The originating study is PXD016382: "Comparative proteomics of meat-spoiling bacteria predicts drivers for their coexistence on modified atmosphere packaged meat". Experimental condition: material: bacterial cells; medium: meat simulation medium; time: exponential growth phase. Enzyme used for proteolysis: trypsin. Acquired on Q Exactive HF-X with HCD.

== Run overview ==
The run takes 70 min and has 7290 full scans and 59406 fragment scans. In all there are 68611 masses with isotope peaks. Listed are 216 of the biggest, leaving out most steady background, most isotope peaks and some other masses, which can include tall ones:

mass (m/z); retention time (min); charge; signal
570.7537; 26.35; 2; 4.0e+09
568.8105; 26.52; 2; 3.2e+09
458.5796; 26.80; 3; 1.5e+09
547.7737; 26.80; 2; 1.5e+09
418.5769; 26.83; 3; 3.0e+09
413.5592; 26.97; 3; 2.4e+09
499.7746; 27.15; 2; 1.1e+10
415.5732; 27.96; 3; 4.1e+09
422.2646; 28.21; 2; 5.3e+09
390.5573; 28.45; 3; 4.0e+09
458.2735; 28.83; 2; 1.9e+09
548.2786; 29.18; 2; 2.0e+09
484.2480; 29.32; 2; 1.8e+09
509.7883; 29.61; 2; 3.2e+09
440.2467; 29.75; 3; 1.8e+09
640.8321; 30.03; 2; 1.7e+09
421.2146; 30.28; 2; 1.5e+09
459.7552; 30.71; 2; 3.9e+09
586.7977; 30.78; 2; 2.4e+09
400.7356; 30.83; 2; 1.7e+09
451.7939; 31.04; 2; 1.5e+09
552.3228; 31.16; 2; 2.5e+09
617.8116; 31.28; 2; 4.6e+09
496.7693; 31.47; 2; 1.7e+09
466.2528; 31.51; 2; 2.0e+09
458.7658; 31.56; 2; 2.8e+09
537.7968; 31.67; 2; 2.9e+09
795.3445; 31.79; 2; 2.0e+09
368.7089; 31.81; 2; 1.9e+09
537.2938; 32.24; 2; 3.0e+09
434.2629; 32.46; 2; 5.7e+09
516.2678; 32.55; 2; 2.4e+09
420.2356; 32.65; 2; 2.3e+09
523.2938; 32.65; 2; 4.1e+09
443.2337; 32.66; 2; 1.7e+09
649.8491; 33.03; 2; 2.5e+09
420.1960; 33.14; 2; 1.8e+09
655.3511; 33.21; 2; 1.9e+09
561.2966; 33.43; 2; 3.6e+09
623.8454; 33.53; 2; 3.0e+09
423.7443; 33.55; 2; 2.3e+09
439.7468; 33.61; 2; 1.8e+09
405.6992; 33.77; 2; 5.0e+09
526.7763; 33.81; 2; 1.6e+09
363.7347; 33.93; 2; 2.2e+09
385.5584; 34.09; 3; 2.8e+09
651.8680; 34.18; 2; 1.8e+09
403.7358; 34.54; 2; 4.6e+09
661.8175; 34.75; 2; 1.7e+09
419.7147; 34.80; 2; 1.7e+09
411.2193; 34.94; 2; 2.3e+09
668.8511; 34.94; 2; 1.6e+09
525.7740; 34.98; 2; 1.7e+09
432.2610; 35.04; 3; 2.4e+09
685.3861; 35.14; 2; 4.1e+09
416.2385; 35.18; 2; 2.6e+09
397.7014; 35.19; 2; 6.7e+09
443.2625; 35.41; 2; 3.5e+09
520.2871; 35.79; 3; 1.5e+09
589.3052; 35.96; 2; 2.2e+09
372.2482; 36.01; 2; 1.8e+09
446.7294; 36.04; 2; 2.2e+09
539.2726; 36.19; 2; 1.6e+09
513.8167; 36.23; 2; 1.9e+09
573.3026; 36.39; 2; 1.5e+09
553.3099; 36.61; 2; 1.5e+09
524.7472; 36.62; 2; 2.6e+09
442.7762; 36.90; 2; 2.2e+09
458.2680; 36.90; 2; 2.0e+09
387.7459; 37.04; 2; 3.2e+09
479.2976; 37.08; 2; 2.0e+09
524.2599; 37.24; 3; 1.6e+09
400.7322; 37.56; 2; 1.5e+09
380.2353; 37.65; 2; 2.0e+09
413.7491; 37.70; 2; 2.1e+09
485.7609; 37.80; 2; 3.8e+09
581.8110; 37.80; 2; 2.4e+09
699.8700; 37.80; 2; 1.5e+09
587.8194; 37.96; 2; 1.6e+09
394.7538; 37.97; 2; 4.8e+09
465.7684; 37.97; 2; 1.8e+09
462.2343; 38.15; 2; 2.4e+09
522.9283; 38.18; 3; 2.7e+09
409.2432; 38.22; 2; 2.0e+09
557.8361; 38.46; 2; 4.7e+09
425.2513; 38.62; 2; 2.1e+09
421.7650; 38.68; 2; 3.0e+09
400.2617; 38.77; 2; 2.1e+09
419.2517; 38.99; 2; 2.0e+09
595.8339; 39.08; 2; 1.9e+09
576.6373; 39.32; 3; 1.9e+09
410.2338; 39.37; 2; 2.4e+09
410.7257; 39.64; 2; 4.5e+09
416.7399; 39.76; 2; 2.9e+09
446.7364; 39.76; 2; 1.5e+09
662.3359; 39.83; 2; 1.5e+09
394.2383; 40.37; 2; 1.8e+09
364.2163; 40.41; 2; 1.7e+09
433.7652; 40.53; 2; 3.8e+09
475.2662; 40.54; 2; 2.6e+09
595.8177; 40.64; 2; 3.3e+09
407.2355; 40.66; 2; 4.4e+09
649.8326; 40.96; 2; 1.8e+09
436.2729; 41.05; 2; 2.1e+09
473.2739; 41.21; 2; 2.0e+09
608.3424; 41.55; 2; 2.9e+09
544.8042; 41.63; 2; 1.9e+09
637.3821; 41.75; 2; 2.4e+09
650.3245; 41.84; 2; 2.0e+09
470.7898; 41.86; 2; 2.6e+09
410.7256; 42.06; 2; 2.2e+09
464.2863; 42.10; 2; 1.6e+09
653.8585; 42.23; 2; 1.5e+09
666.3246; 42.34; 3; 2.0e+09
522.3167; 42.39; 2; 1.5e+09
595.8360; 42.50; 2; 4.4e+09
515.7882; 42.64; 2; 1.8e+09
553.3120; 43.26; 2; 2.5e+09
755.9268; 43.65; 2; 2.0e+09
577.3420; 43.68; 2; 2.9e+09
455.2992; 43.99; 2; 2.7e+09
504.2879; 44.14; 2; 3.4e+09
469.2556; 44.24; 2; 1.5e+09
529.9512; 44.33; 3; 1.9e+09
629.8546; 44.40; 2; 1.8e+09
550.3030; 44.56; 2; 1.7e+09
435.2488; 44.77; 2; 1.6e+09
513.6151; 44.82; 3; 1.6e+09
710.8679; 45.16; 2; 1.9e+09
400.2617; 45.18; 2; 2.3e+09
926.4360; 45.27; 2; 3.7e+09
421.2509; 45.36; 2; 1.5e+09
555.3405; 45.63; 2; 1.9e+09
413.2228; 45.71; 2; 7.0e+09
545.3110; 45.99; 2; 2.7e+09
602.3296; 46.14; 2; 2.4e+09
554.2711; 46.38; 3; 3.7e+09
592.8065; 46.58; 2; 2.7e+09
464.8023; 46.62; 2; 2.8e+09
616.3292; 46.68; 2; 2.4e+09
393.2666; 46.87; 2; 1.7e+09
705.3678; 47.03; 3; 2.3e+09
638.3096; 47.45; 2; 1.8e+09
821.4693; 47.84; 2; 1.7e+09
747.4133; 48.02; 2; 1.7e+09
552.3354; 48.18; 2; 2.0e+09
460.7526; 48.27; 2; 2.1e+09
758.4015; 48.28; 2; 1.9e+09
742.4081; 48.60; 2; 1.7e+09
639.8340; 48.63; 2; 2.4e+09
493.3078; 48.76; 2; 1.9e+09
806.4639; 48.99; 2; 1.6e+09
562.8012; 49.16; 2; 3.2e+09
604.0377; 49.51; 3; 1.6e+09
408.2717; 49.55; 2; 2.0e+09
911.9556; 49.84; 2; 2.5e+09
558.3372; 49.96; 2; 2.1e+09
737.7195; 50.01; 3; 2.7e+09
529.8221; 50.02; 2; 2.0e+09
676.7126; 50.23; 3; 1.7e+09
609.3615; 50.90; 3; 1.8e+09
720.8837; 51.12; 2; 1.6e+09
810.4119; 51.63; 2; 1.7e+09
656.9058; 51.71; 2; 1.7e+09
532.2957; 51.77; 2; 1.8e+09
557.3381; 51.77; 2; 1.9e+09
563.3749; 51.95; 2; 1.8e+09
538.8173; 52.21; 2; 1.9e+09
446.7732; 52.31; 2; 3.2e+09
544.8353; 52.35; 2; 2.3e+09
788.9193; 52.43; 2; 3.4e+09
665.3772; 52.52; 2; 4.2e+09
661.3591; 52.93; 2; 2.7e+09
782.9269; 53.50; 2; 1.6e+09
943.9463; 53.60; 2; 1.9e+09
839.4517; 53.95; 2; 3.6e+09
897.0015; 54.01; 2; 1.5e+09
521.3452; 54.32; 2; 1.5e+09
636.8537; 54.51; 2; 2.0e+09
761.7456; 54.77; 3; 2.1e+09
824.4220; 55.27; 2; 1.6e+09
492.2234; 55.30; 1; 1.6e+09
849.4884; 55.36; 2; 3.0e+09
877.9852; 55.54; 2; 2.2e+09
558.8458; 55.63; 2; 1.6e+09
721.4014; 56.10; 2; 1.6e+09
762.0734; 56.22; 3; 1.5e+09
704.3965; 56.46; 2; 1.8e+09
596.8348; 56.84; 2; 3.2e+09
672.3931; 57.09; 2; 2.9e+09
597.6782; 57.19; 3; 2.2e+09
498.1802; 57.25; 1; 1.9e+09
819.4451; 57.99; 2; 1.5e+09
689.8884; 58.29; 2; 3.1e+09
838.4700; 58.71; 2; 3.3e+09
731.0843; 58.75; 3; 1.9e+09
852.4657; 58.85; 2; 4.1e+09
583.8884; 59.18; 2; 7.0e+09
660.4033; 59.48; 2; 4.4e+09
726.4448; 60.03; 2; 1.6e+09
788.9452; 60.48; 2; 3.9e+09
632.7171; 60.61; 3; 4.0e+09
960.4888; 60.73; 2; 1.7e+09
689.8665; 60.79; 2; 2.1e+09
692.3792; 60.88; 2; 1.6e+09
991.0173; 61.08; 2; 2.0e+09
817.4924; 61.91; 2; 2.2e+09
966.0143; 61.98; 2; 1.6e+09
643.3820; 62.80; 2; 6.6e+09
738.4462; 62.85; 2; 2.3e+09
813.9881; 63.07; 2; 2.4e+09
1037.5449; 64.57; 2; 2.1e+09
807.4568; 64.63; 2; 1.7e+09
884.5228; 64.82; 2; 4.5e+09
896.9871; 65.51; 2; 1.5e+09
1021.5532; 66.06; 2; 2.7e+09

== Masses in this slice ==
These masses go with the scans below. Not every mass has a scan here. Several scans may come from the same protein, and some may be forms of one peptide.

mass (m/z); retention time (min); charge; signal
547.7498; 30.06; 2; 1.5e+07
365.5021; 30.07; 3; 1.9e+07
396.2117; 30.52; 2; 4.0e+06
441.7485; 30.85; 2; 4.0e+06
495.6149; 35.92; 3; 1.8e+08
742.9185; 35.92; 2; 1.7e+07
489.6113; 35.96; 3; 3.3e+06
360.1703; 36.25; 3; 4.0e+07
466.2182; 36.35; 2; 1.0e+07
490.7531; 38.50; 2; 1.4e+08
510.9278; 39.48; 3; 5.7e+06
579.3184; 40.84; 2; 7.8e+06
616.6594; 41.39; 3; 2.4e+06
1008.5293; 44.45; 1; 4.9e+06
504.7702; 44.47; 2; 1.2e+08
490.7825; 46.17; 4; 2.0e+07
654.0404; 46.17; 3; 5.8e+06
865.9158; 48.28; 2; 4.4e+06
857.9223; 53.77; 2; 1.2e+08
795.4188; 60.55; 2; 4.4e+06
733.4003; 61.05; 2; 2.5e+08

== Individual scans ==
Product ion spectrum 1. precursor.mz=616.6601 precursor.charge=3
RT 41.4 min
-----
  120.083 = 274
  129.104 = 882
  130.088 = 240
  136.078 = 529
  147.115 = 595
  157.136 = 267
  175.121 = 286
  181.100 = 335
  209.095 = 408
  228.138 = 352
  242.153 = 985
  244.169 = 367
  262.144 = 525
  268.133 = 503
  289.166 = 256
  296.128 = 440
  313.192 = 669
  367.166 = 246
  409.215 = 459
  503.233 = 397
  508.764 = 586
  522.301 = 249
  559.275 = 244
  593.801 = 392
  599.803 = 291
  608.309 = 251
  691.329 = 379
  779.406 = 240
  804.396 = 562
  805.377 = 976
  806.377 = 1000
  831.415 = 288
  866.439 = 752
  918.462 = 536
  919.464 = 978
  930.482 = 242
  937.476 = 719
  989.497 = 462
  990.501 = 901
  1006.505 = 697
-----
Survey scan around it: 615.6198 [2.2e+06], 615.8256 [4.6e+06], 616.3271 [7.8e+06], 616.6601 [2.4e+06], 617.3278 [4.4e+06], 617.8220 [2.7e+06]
Peptide: LREM[+15.9949]GVEVISENEGLR isolated at M+1
Probability: 65%
Lower-ranked matches: LREM[+15.9949]GVEVISEN[+0.9840]EGLR, 5%; anything else, 30%
Deamidation and a 13C precursor both add about 1 Da.
From: UDP-N-acetylglucosamine 1-carboxyvinyltransferase (murA, A0A1D2JY01), if the peptide is right
What each peak is for the first candidate:
-----
  120.083 = 274 ?
  129.104 = 882 ?
  130.088 = 240 ?
  136.078 = 529 ?
  147.115 = 595 ?
  157.136 = 267 ?
  175.121 = 286 y_1
  181.100 = 335 ?
  209.095 = 408 ?
  228.138 = 352 ?
  242.153 = 985 ?
  244.169 = 367 ?
  262.144 = 525 ?
  268.133 = 503 ?
  289.166 = 256 ?
  296.128 = 440 ?
  313.192 = 669 ?
  367.166 = 246 ?
  409.215 = 459 ?
  503.233 = 397 ?
  508.764 = 586 ?
  522.301 = 249 ?
  559.275 = 244 ?
  593.801 = 392 ?
  599.803 = 291 ?
  608.309 = 251 ?
  691.329 = 379 ?
  779.406 = 240 ?
  804.396 = 562 y_7
  805.377 = 976 ?
  806.377 = 1000 ?
  831.415 = 288 b_7
  866.439 = 752 ?
  918.462 = 536 ?
  919.464 = 978 ?
  930.482 = 242 b_8
  937.476 = 719 ?
  989.497 = 462 ?
  990.501 = 901 ?
  1006.505 = 697 ?
-----

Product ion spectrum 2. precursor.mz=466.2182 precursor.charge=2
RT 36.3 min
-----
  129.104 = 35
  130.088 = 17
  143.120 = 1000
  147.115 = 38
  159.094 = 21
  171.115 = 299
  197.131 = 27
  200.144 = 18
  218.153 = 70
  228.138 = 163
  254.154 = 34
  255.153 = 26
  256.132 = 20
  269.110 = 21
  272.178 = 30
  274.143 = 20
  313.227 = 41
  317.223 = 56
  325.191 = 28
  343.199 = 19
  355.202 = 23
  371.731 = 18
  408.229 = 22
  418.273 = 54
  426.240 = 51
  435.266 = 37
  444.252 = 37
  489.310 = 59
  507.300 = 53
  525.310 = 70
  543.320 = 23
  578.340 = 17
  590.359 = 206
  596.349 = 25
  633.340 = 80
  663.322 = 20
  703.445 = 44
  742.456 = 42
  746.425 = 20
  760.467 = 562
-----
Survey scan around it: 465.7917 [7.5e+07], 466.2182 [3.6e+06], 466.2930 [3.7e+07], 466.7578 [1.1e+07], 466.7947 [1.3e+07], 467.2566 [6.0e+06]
Peptide: none found

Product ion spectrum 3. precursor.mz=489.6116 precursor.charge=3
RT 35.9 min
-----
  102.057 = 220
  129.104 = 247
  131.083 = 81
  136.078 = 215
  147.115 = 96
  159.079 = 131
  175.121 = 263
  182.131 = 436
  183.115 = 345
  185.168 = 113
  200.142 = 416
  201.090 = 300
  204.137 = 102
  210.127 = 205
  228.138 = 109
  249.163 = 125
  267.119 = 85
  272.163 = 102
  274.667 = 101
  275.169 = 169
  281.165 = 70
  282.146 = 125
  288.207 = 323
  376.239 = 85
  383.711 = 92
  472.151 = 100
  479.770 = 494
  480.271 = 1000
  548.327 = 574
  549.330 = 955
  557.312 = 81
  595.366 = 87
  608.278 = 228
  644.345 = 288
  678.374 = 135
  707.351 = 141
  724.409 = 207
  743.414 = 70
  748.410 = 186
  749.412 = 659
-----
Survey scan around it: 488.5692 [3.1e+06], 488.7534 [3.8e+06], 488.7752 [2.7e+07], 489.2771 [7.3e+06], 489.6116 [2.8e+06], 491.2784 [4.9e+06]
Peptide: KPLQGAEVSATD[-18.0106]LR
Probability: 20%
Lower-ranked matches: KPLQGAEVSAT[-18.0106]DLR, 15%; anything else, 65%
The fragments leave the site open.
From: UDP-N-acetylglucosamine 1-carboxyvinyltransferase (murA, A0A1D2JY01), if the peptide is right
What each peak is for the first candidate:
-----
  102.057 = 220 E immonium
  129.104 = 247 ?
  131.083 = 81 ?
  136.078 = 215 ?
  147.115 = 96 ?
  159.079 = 131 ?
  175.121 = 263 y_1
  182.131 = 436 ?
  183.115 = 345 ?
  185.168 = 113 ?
  200.142 = 416 ?
  201.090 = 300 ?
  204.137 = 102 ?
  210.127 = 205 ?
  228.138 = 109 ?
  249.163 = 125 ?
  267.119 = 85 ?
  272.163 = 102 ?
  274.667 = 101 ?
  275.169 = 169 ?
  281.165 = 70 ?
  282.146 = 125 ?
  288.207 = 323 y_2
  376.239 = 85 ?
  383.711 = 92 ?
  472.151 = 100 ?
  479.770 = 494 ?
  480.271 = 1000 ?
  548.327 = 574 ?
  549.330 = 955 ?
  557.312 = 81 y_5
  595.366 = 87 b_6
  608.278 = 228 ?
  644.345 = 288 y_6
  678.374 = 135 ?
  707.351 = 141 ?
  724.409 = 207 b_7
  743.414 = 70 y_7
  748.410 = 186 ?
  749.412 = 659 ?
-----

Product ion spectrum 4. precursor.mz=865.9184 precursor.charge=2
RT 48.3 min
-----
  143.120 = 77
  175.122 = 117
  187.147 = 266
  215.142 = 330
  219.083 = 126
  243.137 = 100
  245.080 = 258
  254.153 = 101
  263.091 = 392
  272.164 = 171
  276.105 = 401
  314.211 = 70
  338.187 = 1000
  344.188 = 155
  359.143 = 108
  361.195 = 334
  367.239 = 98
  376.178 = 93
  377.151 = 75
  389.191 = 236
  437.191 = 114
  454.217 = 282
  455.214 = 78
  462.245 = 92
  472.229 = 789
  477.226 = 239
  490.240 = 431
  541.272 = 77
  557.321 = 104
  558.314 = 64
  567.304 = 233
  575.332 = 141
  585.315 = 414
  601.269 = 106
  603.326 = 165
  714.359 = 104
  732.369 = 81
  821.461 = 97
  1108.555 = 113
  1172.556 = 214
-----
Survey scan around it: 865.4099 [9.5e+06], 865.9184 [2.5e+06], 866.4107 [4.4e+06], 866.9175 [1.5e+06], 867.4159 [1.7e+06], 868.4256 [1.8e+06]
Peptide: TIGSEAPFEYVSQM[+15.9949]R
Probability: 90%
Lower-ranked matches: none
From: UDP-N-acetylglucosamine 1-carboxyvinyltransferase (murA, A0A1D2JY01)
What each peak is:
-----
  143.120 = 77 ?
  175.122 = 117 y_1
  187.147 = 266 a_2
  215.142 = 330 b_2
  219.083 = 126 ?
  243.137 = 100 ?
  245.080 = 258 ?
  254.153 = 101 b_3-H2O
  263.091 = 392 ?
  272.164 = 171 b_3
  276.105 = 401 ?
  314.211 = 70 ?
  338.187 = 1000 ?
  344.188 = 155 ?
  359.143 = 108 ?
  361.195 = 334 ?
  367.239 = 98 ?
  376.178 = 93 ?
  377.151 = 75 ?
  389.191 = 236 ?
  437.191 = 114 ?
  454.217 = 282 ?
  455.214 = 78 ?
  462.245 = 92 ?
  472.229 = 789 ?
  477.226 = 239 ?
  490.240 = 431 ?
  541.272 = 77 b_6-H2O
  557.321 = 104 ?
  558.314 = 64 ?
  567.304 = 233 ?
  575.332 = 141 ?
  585.315 = 414 ?
  601.269 = 106 ?
  603.326 = 165 ?
  714.359 = 104 ?
  732.369 = 81 ?
  821.461 = 97 ?
  1108.555 = 113 ?
  1172.556 = 214 y_9
-----

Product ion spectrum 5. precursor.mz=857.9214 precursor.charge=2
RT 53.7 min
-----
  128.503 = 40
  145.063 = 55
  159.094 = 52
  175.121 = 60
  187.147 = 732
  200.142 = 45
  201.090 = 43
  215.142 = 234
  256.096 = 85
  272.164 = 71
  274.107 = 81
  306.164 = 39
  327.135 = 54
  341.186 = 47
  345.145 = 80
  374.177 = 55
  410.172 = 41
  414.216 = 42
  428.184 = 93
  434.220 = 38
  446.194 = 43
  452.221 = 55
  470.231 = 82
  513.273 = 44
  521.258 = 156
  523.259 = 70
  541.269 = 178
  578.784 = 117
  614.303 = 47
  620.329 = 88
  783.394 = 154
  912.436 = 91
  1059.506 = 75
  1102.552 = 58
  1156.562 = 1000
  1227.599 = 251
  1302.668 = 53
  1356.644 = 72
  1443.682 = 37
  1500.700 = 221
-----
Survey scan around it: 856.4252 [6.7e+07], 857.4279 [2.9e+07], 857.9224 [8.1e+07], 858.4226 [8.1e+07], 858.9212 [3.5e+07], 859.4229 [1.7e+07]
Compared with scan 4, this peptide measures about 15.99 Da lighter. Shared peaks include scan 4's b_2, b_3 and y_1. Shifted by that mass: scan 4's y_9 to 1156.562.
Peptide: TIGSEAPFEYVSQMR
Probability: 99%
Lower-ranked matches: none
From: UDP-N-acetylglucosamine 1-carboxyvinyltransferase (murA, A0A1D2JY01)
What each peak is:
-----
  128.503 = 40 ?
  145.063 = 55 internal GS
  159.094 = 52 ?
  175.121 = 60 y_1
  187.147 = 732 a_2
  200.142 = 45 ?
  201.090 = 43 internal EA
  215.142 = 234 b_2
  256.096 = 85 internal GSE-H2O
  272.164 = 71 b_3
  274.107 = 81 internal GSE
  306.164 = 39 y_2
  327.135 = 54 ?
  341.186 = 47 b_4-H2O
  345.145 = 80 internal GSEA
  374.177 = 55 internal PFE
  410.172 = 41 ?
  414.216 = 42 ?
  428.184 = 93 ?
  434.220 = 38 y_3
  446.194 = 43 ?
  452.221 = 55 ?
  470.231 = 82 b_5-H2O
  513.273 = 44 ?
  521.258 = 156 y_4
  523.259 = 70 ?
  541.269 = 178 b_6-H2O
  578.784 = 117 y_9^2
  614.303 = 47 y_10^2
  620.329 = 88 y_5
  783.394 = 154 y_6
  912.436 = 91 y_7
  1059.506 = 75 y_8
  1102.552 = 58 ?
  1156.562 = 1000 y_9
  1227.599 = 251 y_10
  1302.668 = 53 ?
  1356.644 = 72 y_11
  1443.682 = 37 y_12
  1500.700 = 221 y_13
-----

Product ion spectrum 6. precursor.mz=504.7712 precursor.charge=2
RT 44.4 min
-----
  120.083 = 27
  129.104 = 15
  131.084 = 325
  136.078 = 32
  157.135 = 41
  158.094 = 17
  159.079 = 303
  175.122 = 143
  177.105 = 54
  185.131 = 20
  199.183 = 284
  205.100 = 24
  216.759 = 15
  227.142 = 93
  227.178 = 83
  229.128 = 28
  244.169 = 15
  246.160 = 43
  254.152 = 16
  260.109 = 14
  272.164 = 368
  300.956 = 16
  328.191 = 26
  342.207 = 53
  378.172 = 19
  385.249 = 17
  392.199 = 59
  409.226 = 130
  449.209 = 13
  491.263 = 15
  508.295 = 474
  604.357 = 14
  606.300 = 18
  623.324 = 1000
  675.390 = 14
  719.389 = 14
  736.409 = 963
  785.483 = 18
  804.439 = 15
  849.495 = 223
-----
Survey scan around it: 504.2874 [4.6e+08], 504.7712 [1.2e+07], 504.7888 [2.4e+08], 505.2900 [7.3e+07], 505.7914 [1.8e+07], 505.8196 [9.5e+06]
Peptide: GFEAMGAVVK
Probability: 90%
Lower-ranked matches: none
From: UDP-N-acetylglucosamine 1-carboxyvinyltransferase (murA, A0A1D2JY01)
What each peak is:
-----
  120.083 = 27 F immonium
  129.104 = 15 y_1-H2O
  131.084 = 325 ?
  136.078 = 32 ?
  157.135 = 41 ?
  158.094 = 17 ?
  159.079 = 303 ?
  175.122 = 143 ?
  177.105 = 54 a_2
  185.131 = 20 ?
  199.183 = 284 ?
  205.100 = 24 b_2
  216.759 = 15 ?
  227.142 = 93 ?
  227.178 = 83 ?
  229.128 = 28 ?
  244.169 = 15 ?
  246.160 = 43 ?
  254.152 = 16 ?
  260.109 = 14 ?
  272.164 = 368 ?
  300.956 = 16 ?
  328.191 = 26 ?
  342.207 = 53 ?
  378.172 = 19 ?
  385.249 = 17 ?
  392.199 = 59 ?
  409.226 = 130 ?
  449.209 = 13 ?
  491.263 = 15 ?
  508.295 = 474 ?
  604.357 = 14 y_6
  606.300 = 18 ?
  623.324 = 1000 ?
  675.390 = 14 y_7
  719.389 = 14 ?
  736.409 = 963 ?
  785.483 = 18 ?
  804.439 = 15 y_8
  849.495 = 223 ?
-----

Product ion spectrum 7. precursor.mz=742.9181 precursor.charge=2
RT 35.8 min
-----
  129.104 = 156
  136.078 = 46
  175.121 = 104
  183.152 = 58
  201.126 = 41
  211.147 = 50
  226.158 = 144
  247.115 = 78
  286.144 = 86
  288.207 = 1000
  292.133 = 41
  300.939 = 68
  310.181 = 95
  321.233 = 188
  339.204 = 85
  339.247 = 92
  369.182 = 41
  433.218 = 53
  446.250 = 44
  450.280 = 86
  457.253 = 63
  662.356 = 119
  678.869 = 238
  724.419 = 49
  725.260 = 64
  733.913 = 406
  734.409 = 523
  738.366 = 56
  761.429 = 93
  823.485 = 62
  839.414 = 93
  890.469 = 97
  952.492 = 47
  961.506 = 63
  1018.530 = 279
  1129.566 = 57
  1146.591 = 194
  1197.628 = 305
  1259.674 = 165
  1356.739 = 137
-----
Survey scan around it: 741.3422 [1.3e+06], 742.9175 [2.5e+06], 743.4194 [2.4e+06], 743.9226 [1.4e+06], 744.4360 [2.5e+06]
Peptide: KPLQGAEVSATDLR
Probability: 99%
Lower-ranked matches: none
From: UDP-N-acetylglucosamine 1-carboxyvinyltransferase (murA, A0A1D2JY01)
What each peak is:
-----
  129.104 = 156 ?
  136.078 = 46 ?
  175.121 = 104 y_1
  183.152 = 58 internal PL-CO
  201.126 = 41 ?
  211.147 = 50 internal PL
  226.158 = 144 b_2
  247.115 = 78 ?
  286.144 = 86 ?
  288.207 = 1000 y_2
  292.133 = 41 ?
  300.939 = 68 ?
  310.181 = 95 ?
  321.233 = 188 b_3-H2O
  339.204 = 85 ?
  339.247 = 92 b_3
  369.182 = 41 ?
  433.218 = 53 ?
  446.250 = 44 ?
  450.280 = 86 b_4-NH3
  457.253 = 63 ?
  662.356 = 119 y_6
  678.869 = 238 y_13^2
  724.419 = 49 ?
  725.260 = 64 ?
  733.913 = 406 prec-H2O^2
  734.409 = 523 prec-NH3^2
  738.366 = 56 ?
  761.429 = 93 y_7
  823.485 = 62 b_8
  839.414 = 93 ?
  890.469 = 97 y_8
  952.492 = 47 ?
  961.506 = 63 y_9
  1018.530 = 279 y_10
  1129.566 = 57 y_11-NH3
  1146.591 = 194 y_11
  1197.628 = 305 b_12
  1259.674 = 165 y_12
  1356.739 = 137 y_13
-----

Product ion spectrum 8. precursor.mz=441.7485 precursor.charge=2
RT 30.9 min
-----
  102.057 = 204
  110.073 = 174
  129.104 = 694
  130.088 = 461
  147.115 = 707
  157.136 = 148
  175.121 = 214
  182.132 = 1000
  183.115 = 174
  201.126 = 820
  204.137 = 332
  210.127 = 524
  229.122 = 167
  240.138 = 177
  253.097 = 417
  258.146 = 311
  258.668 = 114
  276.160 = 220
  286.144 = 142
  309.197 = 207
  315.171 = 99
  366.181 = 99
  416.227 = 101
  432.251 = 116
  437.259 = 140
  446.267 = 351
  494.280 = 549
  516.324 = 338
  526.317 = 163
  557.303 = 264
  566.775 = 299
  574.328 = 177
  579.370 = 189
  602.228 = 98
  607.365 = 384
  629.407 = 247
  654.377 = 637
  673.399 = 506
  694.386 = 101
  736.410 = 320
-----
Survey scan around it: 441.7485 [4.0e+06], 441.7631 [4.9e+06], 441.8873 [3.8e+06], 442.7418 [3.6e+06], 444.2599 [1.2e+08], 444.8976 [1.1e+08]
Peptide: DLGATIHR
Probability: 95%
Lower-ranked matches: none
From: UDP-N-acetylglucosamine 1-carboxyvinyltransferase (murA, A0A1D2JY01)
What each peak is:
-----
  102.057 = 204 ?
  110.073 = 174 H immonium
  129.104 = 694 ?
  130.088 = 461 ?
  147.115 = 707 ?
  157.136 = 148 ?
  175.121 = 214 y_1
  182.132 = 1000 ?
  183.115 = 174 ?
  201.126 = 820 a_2
  204.137 = 332 ?
  210.127 = 524 ?
  229.122 = 167 b_2
  240.138 = 177 ?
  253.097 = 417 ?
  258.146 = 311 a_3
  258.668 = 114 ?
  276.160 = 220 ?
  286.144 = 142 b_3
  309.197 = 207 ?
  315.171 = 99 ?
  366.181 = 99 ?
  416.227 = 101 ?
  432.251 = 116 ?
  437.259 = 140 ?
  446.267 = 351 ?
  494.280 = 549 ?
  516.324 = 338 ?
  526.317 = 163 y_4
  557.303 = 264 ?
  566.775 = 299 ?
  574.328 = 177 ?
  579.370 = 189 ?
  602.228 = 98 ?
  607.365 = 384 ?
  629.407 = 247 ?
  654.377 = 637 y_6
  673.399 = 506 ?
  694.386 = 101 ?
  736.410 = 320 ?
-----

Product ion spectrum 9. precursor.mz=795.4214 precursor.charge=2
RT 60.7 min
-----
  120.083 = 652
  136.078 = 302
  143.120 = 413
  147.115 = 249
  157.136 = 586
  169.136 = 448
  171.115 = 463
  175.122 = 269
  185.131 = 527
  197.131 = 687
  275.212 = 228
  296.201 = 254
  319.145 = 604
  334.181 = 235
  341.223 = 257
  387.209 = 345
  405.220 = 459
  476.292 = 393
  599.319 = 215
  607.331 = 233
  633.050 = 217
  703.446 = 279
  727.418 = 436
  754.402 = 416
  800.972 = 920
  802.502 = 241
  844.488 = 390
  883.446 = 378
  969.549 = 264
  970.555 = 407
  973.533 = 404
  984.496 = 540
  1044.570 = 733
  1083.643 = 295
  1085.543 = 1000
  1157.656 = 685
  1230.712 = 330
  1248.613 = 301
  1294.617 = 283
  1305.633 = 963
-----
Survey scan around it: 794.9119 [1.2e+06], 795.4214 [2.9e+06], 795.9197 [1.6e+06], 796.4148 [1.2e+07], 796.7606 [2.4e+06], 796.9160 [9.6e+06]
Peptide: not identified

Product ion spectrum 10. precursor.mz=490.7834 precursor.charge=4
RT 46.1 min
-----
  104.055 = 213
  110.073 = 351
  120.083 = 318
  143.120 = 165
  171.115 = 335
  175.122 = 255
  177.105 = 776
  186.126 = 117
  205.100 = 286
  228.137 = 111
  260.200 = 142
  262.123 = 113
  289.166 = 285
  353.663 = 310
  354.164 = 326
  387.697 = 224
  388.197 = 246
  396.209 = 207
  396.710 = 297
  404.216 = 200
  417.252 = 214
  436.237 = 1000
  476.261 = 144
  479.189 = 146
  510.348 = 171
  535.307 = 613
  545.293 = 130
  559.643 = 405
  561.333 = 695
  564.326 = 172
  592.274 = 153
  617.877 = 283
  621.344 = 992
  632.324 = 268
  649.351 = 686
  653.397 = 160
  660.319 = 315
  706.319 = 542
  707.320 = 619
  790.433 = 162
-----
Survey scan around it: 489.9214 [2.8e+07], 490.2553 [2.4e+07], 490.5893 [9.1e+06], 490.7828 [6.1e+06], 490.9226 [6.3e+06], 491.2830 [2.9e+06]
Peptide: VALPGGC[+57.0215]AIGSRPVDLHLK
Probability: 90%
Lower-ranked matches: none
From: UDP-N-acetylglucosamine 1-carboxyvinyltransferase (murA, A0A1D2JY01)
What each peak is:
-----
  104.055 = 213 ?
  110.073 = 351 H immonium
  120.083 = 318 ?
  143.120 = 165 a_2
  171.115 = 335 b_2
  175.122 = 255 ?
  177.105 = 776 ?
  186.126 = 117 ?
  205.100 = 286 ?
  228.137 = 111 ?
  260.200 = 142 y_2
  262.123 = 113 ?
  289.166 = 285 ?
  353.663 = 310 ?
  354.164 = 326 ?
  387.697 = 224 ?
  388.197 = 246 ?
  396.209 = 207 ?
  396.710 = 297 ?
  404.216 = 200 ?
  417.252 = 214 ?
  436.237 = 1000 ?
  476.261 = 144 ?
  479.189 = 146 ?
  510.348 = 171 y_4
  535.307 = 613 ?
  545.293 = 130 ?
  559.643 = 405 y_16^3
  561.333 = 695 y_10^2
  564.326 = 172 ?
  592.274 = 153 ?
  617.877 = 283 y_11^2
  621.344 = 992 ?
  632.324 = 268 ?
  649.351 = 686 ?
  653.397 = 160 y_12^2
  660.319 = 315 ?
  706.319 = 542 ?
  707.320 = 619 ?
  790.433 = 162 y_15^2
-----
Probable second peptide in the scan: M[+15.9949]GHHLNINVFNR, 3+, precursor 489.92. Ions: y_1 175.122, y_2 289.166, y_3 436.237, b_4 479.189, y_4 535.307, b_5 592.274, y_5 649.351, b_6 706.319

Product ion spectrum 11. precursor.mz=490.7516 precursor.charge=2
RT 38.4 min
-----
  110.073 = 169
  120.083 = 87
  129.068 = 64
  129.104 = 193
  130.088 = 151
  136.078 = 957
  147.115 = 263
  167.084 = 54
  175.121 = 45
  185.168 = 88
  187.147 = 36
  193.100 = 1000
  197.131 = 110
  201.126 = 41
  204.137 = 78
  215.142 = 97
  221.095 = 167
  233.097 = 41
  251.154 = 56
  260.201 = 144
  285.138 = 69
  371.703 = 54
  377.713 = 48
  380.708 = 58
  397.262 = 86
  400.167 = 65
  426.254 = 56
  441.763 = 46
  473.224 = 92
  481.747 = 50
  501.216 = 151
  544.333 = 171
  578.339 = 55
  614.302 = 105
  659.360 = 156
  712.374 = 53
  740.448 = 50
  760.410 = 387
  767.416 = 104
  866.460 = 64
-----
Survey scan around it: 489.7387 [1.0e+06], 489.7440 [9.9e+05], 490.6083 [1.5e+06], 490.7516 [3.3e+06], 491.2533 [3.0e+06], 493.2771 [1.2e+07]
Peptide: GYTDFHLK
Probability: 99%
Lower-ranked matches: none
From: UDP-N-acetylglucosamine 1-carboxyvinyltransferase (murA, A0A1D2JY01)
What each peak is:
-----
  110.073 = 169 H immonium
  120.083 = 87 F immonium
  129.068 = 64 ?
  129.104 = 193 y_1-H2O
  130.088 = 151 y_1-NH3
  136.078 = 957 Y immonium
  147.115 = 263 y_1
  167.084 = 54 ?
  175.121 = 45 ?
  185.168 = 88 ?
  187.147 = 36 ?
  193.100 = 1000 a_2
  197.131 = 110 ?
  201.126 = 41 ?
  204.137 = 78 ?
  215.142 = 97 ?
  221.095 = 167 b_2
  233.097 = 41 ?
  251.154 = 56 internal HL
  260.201 = 144 y_2
  285.138 = 69 internal FH
  371.703 = 54 y_6-H2O^2
  377.713 = 48 ?
  380.708 = 58 y_6^2
  397.262 = 86 y_3
  400.167 = 65 internal DFH
  426.254 = 56 ?
  441.763 = 46 ?
  473.224 = 92 ?
  481.747 = 50 prec-H2O^2
  501.216 = 151 internal TDFH
  544.333 = 171 y_4
  578.339 = 55 ?
  614.302 = 105 ?
  659.360 = 156 y_5
  712.374 = 53 ?
  740.448 = 50 ?
  760.410 = 387 y_6
  767.416 = 104 ?
  866.460 = 64 ?
-----

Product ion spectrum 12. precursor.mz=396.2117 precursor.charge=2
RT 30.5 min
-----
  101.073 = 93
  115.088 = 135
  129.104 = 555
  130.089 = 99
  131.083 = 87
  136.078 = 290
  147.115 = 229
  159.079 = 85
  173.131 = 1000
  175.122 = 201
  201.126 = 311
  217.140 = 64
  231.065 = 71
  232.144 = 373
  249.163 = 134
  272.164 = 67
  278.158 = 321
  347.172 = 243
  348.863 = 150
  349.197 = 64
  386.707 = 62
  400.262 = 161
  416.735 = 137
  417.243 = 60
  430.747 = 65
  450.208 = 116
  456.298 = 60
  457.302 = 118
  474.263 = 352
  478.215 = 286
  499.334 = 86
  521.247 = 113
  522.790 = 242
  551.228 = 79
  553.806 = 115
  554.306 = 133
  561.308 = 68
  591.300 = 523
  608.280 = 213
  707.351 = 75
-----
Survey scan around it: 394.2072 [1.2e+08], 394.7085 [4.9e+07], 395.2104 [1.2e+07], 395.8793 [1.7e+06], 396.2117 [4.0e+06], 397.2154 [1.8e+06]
Peptide: TVIMN[+0.9840]GR
Probability: 99%
Lower-ranked matches: none
From: UDP-N-acetylglucosamine 1-carboxyvinyltransferase (murA, A0A1D2JY01)
What each peak is:
-----
  101.073 = 93 ?
  115.088 = 135 ?
  129.104 = 555 ?
  130.089 = 99 ?
  131.083 = 87 ?
  136.078 = 290 ?
  147.115 = 229 ?
  159.079 = 85 ?
  173.131 = 1000 a_2
  175.122 = 201 y_1
  201.126 = 311 b_2
  217.140 = 64 ?
  231.065 = 71 ?
  232.144 = 373 y_2
  249.163 = 134 ?
  272.164 = 67 ?
  278.158 = 321 ?
  347.172 = 243 y_3
  348.863 = 150 ?
  349.197 = 64 ?
  386.707 = 62 ?
  400.262 = 161 ?
  416.735 = 137 ?
  417.243 = 60 ?
  430.747 = 65 ?
  450.208 = 116 ?
  456.298 = 60 ?
  457.302 = 118 ?
  474.263 = 352 ?
  478.215 = 286 y_4
  499.334 = 86 ?
  521.247 = 113 ?
  522.790 = 242 ?
  551.228 = 79 ?
  553.806 = 115 ?
  554.306 = 133 ?
  561.308 = 68 ?
  591.300 = 523 y_5
  608.280 = 213 ?
  707.351 = 75 ?
-----

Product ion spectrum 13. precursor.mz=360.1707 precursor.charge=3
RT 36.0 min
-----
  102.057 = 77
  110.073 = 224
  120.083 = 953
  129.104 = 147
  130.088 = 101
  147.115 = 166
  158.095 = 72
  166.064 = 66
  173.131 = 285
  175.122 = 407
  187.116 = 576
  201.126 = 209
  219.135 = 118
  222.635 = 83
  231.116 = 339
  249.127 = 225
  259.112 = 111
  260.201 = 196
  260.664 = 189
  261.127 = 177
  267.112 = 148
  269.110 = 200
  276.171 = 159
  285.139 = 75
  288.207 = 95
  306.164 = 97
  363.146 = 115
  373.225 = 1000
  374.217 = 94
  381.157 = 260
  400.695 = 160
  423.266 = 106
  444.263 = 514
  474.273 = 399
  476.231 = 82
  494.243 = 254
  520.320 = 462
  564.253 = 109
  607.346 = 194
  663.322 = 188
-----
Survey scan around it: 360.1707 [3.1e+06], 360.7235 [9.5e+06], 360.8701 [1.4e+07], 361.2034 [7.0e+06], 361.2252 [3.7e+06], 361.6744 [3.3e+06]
Peptide: FMHVEEMR
Probability: 99%
Lower-ranked matches: none
From: UDP-N-acetylglucosamine 1-carboxyvinyltransferase (murA, A0A1D2JY01)
What each peak is:
-----
  102.057 = 77 E immonium
  110.073 = 224 H immonium
  120.083 = 953 F immonium
  129.104 = 147 ?
  130.088 = 101 ?
  147.115 = 166 ?
  158.095 = 72 y_1-NH3
  166.064 = 66 ?
  173.131 = 285 ?
  175.122 = 407 y_1
  187.116 = 576 ?
  201.126 = 209 ?
  219.135 = 118 ?
  222.635 = 83 ?
  231.116 = 339 ?
  249.127 = 225 b_4-H2O^2
  259.112 = 111 ?
  260.201 = 196 ?
  260.664 = 189 ?
  261.127 = 177 ?
  267.112 = 148 ?
  269.110 = 200 ?
  276.171 = 159 ?
  285.139 = 75 ?
  288.207 = 95 ?
  306.164 = 97 y_2
  363.146 = 115 ?
  373.225 = 1000 ?
  374.217 = 94 ?
  381.157 = 260 ?
  400.695 = 160 y_6^2
  423.266 = 106 ?
  444.263 = 514 ?
  474.273 = 399 ?
  476.231 = 82 ?
  494.243 = 254 ?
  520.320 = 462 ?
  564.253 = 109 y_4
  607.346 = 194 ?
  663.322 = 188 y_5
-----

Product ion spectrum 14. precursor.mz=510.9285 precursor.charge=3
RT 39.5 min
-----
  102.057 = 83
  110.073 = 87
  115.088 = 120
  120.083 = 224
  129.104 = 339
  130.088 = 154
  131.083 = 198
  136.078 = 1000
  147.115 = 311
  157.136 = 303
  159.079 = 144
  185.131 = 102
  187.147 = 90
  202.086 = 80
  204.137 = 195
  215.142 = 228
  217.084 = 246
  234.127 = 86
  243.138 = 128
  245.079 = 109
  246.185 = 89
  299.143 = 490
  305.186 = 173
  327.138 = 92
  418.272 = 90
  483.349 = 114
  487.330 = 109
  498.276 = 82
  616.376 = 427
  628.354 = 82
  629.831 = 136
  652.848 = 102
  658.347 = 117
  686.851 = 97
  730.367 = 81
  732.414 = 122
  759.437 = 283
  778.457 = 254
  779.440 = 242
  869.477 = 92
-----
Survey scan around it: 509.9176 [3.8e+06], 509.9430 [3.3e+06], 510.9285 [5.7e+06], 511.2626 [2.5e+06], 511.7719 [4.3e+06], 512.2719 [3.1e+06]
Peptide: ASNFNQHWQLTGK
Probability: 99%
Lower-ranked matches: none
From: Putative Esterase/lipase (BTBSAS_120032, A0A2X0QE42)
What each peak is:
-----
  102.057 = 83 ?
  110.073 = 87 H immonium
  115.088 = 120 ?
  120.083 = 224 F immonium
  129.104 = 339 y_1-H2O
  130.088 = 154 y_1-NH3
  131.083 = 198 a_2
  136.078 = 1000 ?
  147.115 = 311 y_1
  157.136 = 303 ?
  159.079 = 144 b_2
  185.131 = 102 ?
  187.147 = 90 ?
  202.086 = 80 ?
  204.137 = 195 y_2
  215.142 = 228 ?
  217.084 = 246 ?
  234.127 = 86 ?
  243.138 = 128 ?
  245.079 = 109 ?
  246.185 = 89 ?
  299.143 = 490 ?
  305.186 = 173 y_3
  327.138 = 92 ?
  418.272 = 90 y_4
  483.349 = 114 ?
  487.330 = 109 ?
  498.276 = 82 ?
  616.376 = 427 ?
  628.354 = 82 ?
  629.831 = 136 y_10^2
  652.848 = 102 ?
  658.347 = 117 ?
  686.851 = 97 y_11^2
  730.367 = 81 y_12^2
  732.414 = 122 y_6
  759.437 = 283 ?
  778.457 = 254 ?
  779.440 = 242 ?
  869.477 = 92 y_7
-----

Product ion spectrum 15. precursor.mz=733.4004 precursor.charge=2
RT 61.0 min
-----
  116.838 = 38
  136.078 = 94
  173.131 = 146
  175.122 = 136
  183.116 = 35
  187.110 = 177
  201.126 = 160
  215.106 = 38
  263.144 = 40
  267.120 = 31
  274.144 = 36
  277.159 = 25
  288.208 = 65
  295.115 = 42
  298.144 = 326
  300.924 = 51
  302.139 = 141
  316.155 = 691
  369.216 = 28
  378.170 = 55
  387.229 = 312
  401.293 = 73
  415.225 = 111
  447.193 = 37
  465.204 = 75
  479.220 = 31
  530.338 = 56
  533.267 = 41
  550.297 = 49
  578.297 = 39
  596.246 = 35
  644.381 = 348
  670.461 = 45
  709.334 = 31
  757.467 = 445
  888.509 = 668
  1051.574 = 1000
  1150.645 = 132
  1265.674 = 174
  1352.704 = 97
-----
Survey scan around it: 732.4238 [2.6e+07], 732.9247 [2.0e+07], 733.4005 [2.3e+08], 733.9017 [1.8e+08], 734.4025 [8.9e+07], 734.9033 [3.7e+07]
Peptide: LSDVYMINELLR
Probability: 99%
Lower-ranked matches: none
From: UDP-N-acetylglucosamine 1-carboxyvinyltransferase (murA, A0A1D2JY01)
What each peak is:
-----
  116.838 = 38 ?
  136.078 = 94 Y immonium
  173.131 = 146 a_2
  175.122 = 136 y_1
  183.116 = 35 b_2-H2O
  187.110 = 177 internal DV-CO
  201.126 = 160 b_2
  215.106 = 38 internal DV
  263.144 = 40 internal VY
  267.120 = 31 internal YM-CO
  274.144 = 36 ?
  277.159 = 25 ?
  288.208 = 65 y_2
  295.115 = 42 internal YM
  298.144 = 326 b_3-H2O
  300.924 = 51 ?
  302.139 = 141 internal SDV
  316.155 = 691 b_3
  369.216 = 28 ?
  378.170 = 55 internal DVY
  387.229 = 312 a_4
  401.293 = 73 y_3
  415.225 = 111 b_4
  447.193 = 37 ?
  465.204 = 75 internal SDVY
  479.220 = 31 ?
  530.338 = 56 y_4
  533.267 = 41 ?
  550.297 = 49 ?
  578.297 = 39 ?
  596.246 = 35 ?
  644.381 = 348 y_5
  670.461 = 45 ?
  709.334 = 31 b_6
  757.467 = 445 y_6
  888.509 = 668 y_7
  1051.574 = 1000 y_8
  1150.645 = 132 y_9
  1265.674 = 174 y_10
  1352.704 = 97 y_11
-----

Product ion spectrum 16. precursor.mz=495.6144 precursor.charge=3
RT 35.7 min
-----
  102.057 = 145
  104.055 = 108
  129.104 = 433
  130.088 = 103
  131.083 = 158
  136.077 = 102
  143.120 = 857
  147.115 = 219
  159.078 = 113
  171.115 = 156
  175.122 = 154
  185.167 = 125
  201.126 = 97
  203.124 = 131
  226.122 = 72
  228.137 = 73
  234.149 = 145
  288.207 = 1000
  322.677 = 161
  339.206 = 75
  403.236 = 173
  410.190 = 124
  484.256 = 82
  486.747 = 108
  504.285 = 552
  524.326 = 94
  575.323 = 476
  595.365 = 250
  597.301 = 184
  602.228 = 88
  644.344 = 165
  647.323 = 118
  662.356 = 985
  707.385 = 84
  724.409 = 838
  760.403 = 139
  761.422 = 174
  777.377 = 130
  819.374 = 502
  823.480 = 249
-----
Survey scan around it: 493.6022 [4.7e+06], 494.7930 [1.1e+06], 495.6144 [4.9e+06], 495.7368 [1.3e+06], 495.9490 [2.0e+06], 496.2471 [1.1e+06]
Same neutral mass as scan 7, at another charge and at about the same time. Shared peaks include that scan's b_8, y_1, y_2, y_6 and y_7.
Peptide: KPLQGAEVSATDLR
Probability: 99%
Lower-ranked matches: none
From: UDP-N-acetylglucosamine 1-carboxyvinyltransferase (murA, A0A1D2JY01)
What each peak is:
-----
  102.057 = 145 E immonium
  104.055 = 108 ?
  129.104 = 433 ?
  130.088 = 103 ?
  131.083 = 158 internal SA-CO
  136.077 = 102 ?
  143.120 = 857 ?
  147.115 = 219 ?
  159.078 = 113 internal SA
  171.115 = 156 ?
  175.122 = 154 y_1
  185.167 = 125 ?
  201.126 = 97 ?
  203.124 = 131 ?
  226.122 = 72 ?
  228.137 = 73 ?
  234.149 = 145 ?
  288.207 = 1000 y_2
  322.677 = 161 y_6-H2O^2
  339.206 = 75 internal PLQ
  403.236 = 173 y_3
  410.190 = 124 ?
  484.256 = 82 ?
  486.747 = 108 ?
  504.285 = 552 y_4
  524.326 = 94 b_5
  575.323 = 476 y_5
  595.365 = 250 b_6
  597.301 = 184 ?
  602.228 = 88 ?
  644.344 = 165 y_6-H2O
  647.323 = 118 ?
  662.356 = 985 y_6
  707.385 = 84 b_7-NH3
  724.409 = 838 b_7
  760.403 = 139 ?
  761.422 = 174 y_7
  777.377 = 130 ?
  819.374 = 502 ?
  823.480 = 249 b_8
-----

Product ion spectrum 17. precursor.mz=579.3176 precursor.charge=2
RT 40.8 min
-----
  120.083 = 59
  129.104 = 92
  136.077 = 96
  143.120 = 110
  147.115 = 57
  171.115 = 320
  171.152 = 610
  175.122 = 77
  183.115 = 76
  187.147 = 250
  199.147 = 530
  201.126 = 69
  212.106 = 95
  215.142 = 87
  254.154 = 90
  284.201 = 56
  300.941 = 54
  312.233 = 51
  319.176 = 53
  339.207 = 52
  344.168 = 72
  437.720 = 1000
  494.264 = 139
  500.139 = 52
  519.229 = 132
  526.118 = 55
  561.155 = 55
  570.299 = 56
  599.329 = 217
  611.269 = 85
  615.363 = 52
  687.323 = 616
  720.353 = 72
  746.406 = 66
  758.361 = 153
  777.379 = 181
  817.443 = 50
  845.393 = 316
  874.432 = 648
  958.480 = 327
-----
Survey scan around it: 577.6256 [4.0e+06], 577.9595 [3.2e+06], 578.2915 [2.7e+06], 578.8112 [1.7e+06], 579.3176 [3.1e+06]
Peptide: VALPGGC[+57.0215]AIGSR
Probability: 99%
Lower-ranked matches: none
From: UDP-N-acetylglucosamine 1-carboxyvinyltransferase (murA, A0A1D2JY01)
What each peak is:
-----
  120.083 = 59 ?
  129.104 = 92 ?
  136.077 = 96 ?
  143.120 = 110 a_2
  147.115 = 57 ?
  171.115 = 320 b_2
  171.152 = 610 ?
  175.122 = 77 y_1
  183.115 = 76 ?
  187.147 = 250 ?
  199.147 = 530 ?
  201.126 = 69 ?
  212.106 = 95 internal PGG
  215.142 = 87 ?
  254.154 = 90 ?
  284.201 = 56 b_3
  300.941 = 54 ?
  312.233 = 51 ?
  319.176 = 53 y_3
  339.207 = 52 internal ALPG
  344.168 = 72 ?
  437.720 = 1000 y_9^2
  494.264 = 139 y_10^2
  500.139 = 52 ?
  519.229 = 132 ?
  526.118 = 55 ?
  561.155 = 55 ?
  570.299 = 56 ?
  599.329 = 217 ?
  611.269 = 85 ?
  615.363 = 52 ?
  687.323 = 616 ?
  720.353 = 72 y_7
  746.406 = 66 ?
  758.361 = 153 ?
  777.379 = 181 y_8
  817.443 = 50 ?
  845.393 = 316 ?
  874.432 = 648 y_9
  958.480 = 327 ?
-----

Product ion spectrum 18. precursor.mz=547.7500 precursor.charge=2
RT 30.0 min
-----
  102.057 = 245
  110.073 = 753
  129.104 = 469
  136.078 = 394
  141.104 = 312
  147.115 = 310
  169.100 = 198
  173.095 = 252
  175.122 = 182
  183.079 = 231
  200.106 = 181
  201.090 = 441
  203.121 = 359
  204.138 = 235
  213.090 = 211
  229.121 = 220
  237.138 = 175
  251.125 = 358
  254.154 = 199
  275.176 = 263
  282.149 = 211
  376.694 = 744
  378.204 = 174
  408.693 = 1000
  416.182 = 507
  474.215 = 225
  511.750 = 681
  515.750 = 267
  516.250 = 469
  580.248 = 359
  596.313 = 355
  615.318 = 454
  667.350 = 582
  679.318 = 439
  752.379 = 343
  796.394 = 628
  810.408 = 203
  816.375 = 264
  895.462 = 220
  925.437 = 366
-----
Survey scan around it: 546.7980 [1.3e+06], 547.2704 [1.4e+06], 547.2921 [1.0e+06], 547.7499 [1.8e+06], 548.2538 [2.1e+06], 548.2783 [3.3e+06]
Compared with scan 13, the neutral mass is about 16.00 Da heavier. Recurring here: scan 13's y_1. Shifted by that mass, divided by the ion's charge: that scan's y_4 to 580.248, y_5 to 679.318, y_6^2 to 408.693.
Peptide: FMHVEEM[+15.9949]R
Probability: 99%
Lower-ranked matches: none
From: UDP-N-acetylglucosamine 1-carboxyvinyltransferase (murA, A0A1D2JY01)
What each peak is:
-----
  102.057 = 245 E immonium
  110.073 = 753 H immonium
  129.104 = 469 ?
  136.078 = 394 ?
  141.104 = 312 ?
  147.115 = 310 ?
  169.100 = 198 ?
  173.095 = 252 ?
  175.122 = 182 y_1
  183.079 = 231 ?
  200.106 = 181 ?
  201.090 = 441 ?
  203.121 = 359 ?
  204.138 = 235 ?
  213.090 = 211 ?
  229.121 = 220 ?
  237.138 = 175 ?
  251.125 = 358 a_2
  254.154 = 199 ?
  275.176 = 263 ?
  282.149 = 211 ?
  376.694 = 744 y_6-CH4SO^2
  378.204 = 174 ?
  408.693 = 1000 y_6^2
  416.182 = 507 b_3
  474.215 = 225 y_7^2
  511.750 = 681 ?
  515.750 = 267 prec-CH4SO^2
  516.250 = 469 y_4-CH4SO
  580.248 = 359 y_4
  596.313 = 355 ?
  615.318 = 454 y_5-CH4SO
  667.350 = 582 ?
  679.318 = 439 y_5
  752.379 = 343 y_6-CH4SO
  796.394 = 628 ?
  810.408 = 203 ?
  816.375 = 264 y_6
  895.462 = 220 ?
  925.437 = 366 ?
-----
Probable second peptide in the scan: EAVEASYAAGK, 2+, precursor 548.28. Ions: y_1 147.115, b_2 201.090, y_2 204.138, y_3 275.176, y_6 596.313, y_7 667.350, y_8 796.394, y_9 895.462

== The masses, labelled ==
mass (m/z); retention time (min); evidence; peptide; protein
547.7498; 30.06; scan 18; FMHVEEM[+15.9949]R; murA
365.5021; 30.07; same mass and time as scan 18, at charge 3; FMHVEEM[+15.9949]R; murA
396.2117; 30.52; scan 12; TVIMN[+0.9840]GR; murA
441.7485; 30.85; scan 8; DLGATIHR; murA
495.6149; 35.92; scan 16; KPLQGAEVSATDLR; murA
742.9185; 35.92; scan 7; KPLQGAEVSATDLR; murA
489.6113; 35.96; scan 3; KPLQGAEVSATD[-18.0106]LR (only a guess); murA, if the peptide is right
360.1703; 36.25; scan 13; FMHVEEMR; murA
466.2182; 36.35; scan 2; unassigned; -
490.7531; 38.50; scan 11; GYTDFHLK; murA
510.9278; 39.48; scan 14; ASNFNQHWQLTGK; Putative Esterase/lipase (A0A2X0QE42)
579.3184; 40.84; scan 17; VALPGGC[+57.0215]AIGSR; murA
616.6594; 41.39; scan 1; LREM[+15.9949]GVEVISENEGLR isolated at M+1 (uncertain); murA, if the peptide is right
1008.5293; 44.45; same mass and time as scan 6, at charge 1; GFEAMGAVVK; murA
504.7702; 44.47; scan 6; GFEAMGAVVK; murA
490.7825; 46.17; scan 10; VALPGGC[+57.0215]AIGSRPVDLHLK; murA
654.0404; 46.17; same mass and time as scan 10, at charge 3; VALPGGC[+57.0215]AIGSRPVDLHLK; murA
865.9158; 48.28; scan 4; TIGSEAPFEYVSQM[+15.9949]R; murA
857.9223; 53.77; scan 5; TIGSEAPFEYVSQMR; murA
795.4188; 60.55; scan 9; unassigned; -
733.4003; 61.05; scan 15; LSDVYMINELLR; murA

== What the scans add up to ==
- Scans 4, 5, 6, 7, 8, 10, 11, 12, 13, 15, 16, 17 and 18: 10 peptides of UDP-N-acetylglucosamine 1-carboxyvinyltransferase (murA, A0A1D2JY01). These scans cover residues 48-59, 79-93, 111-139, 332-339, 351-371, 398-405 and 408-415 of its 433 residues. Scans 1 and 3 may belong here too.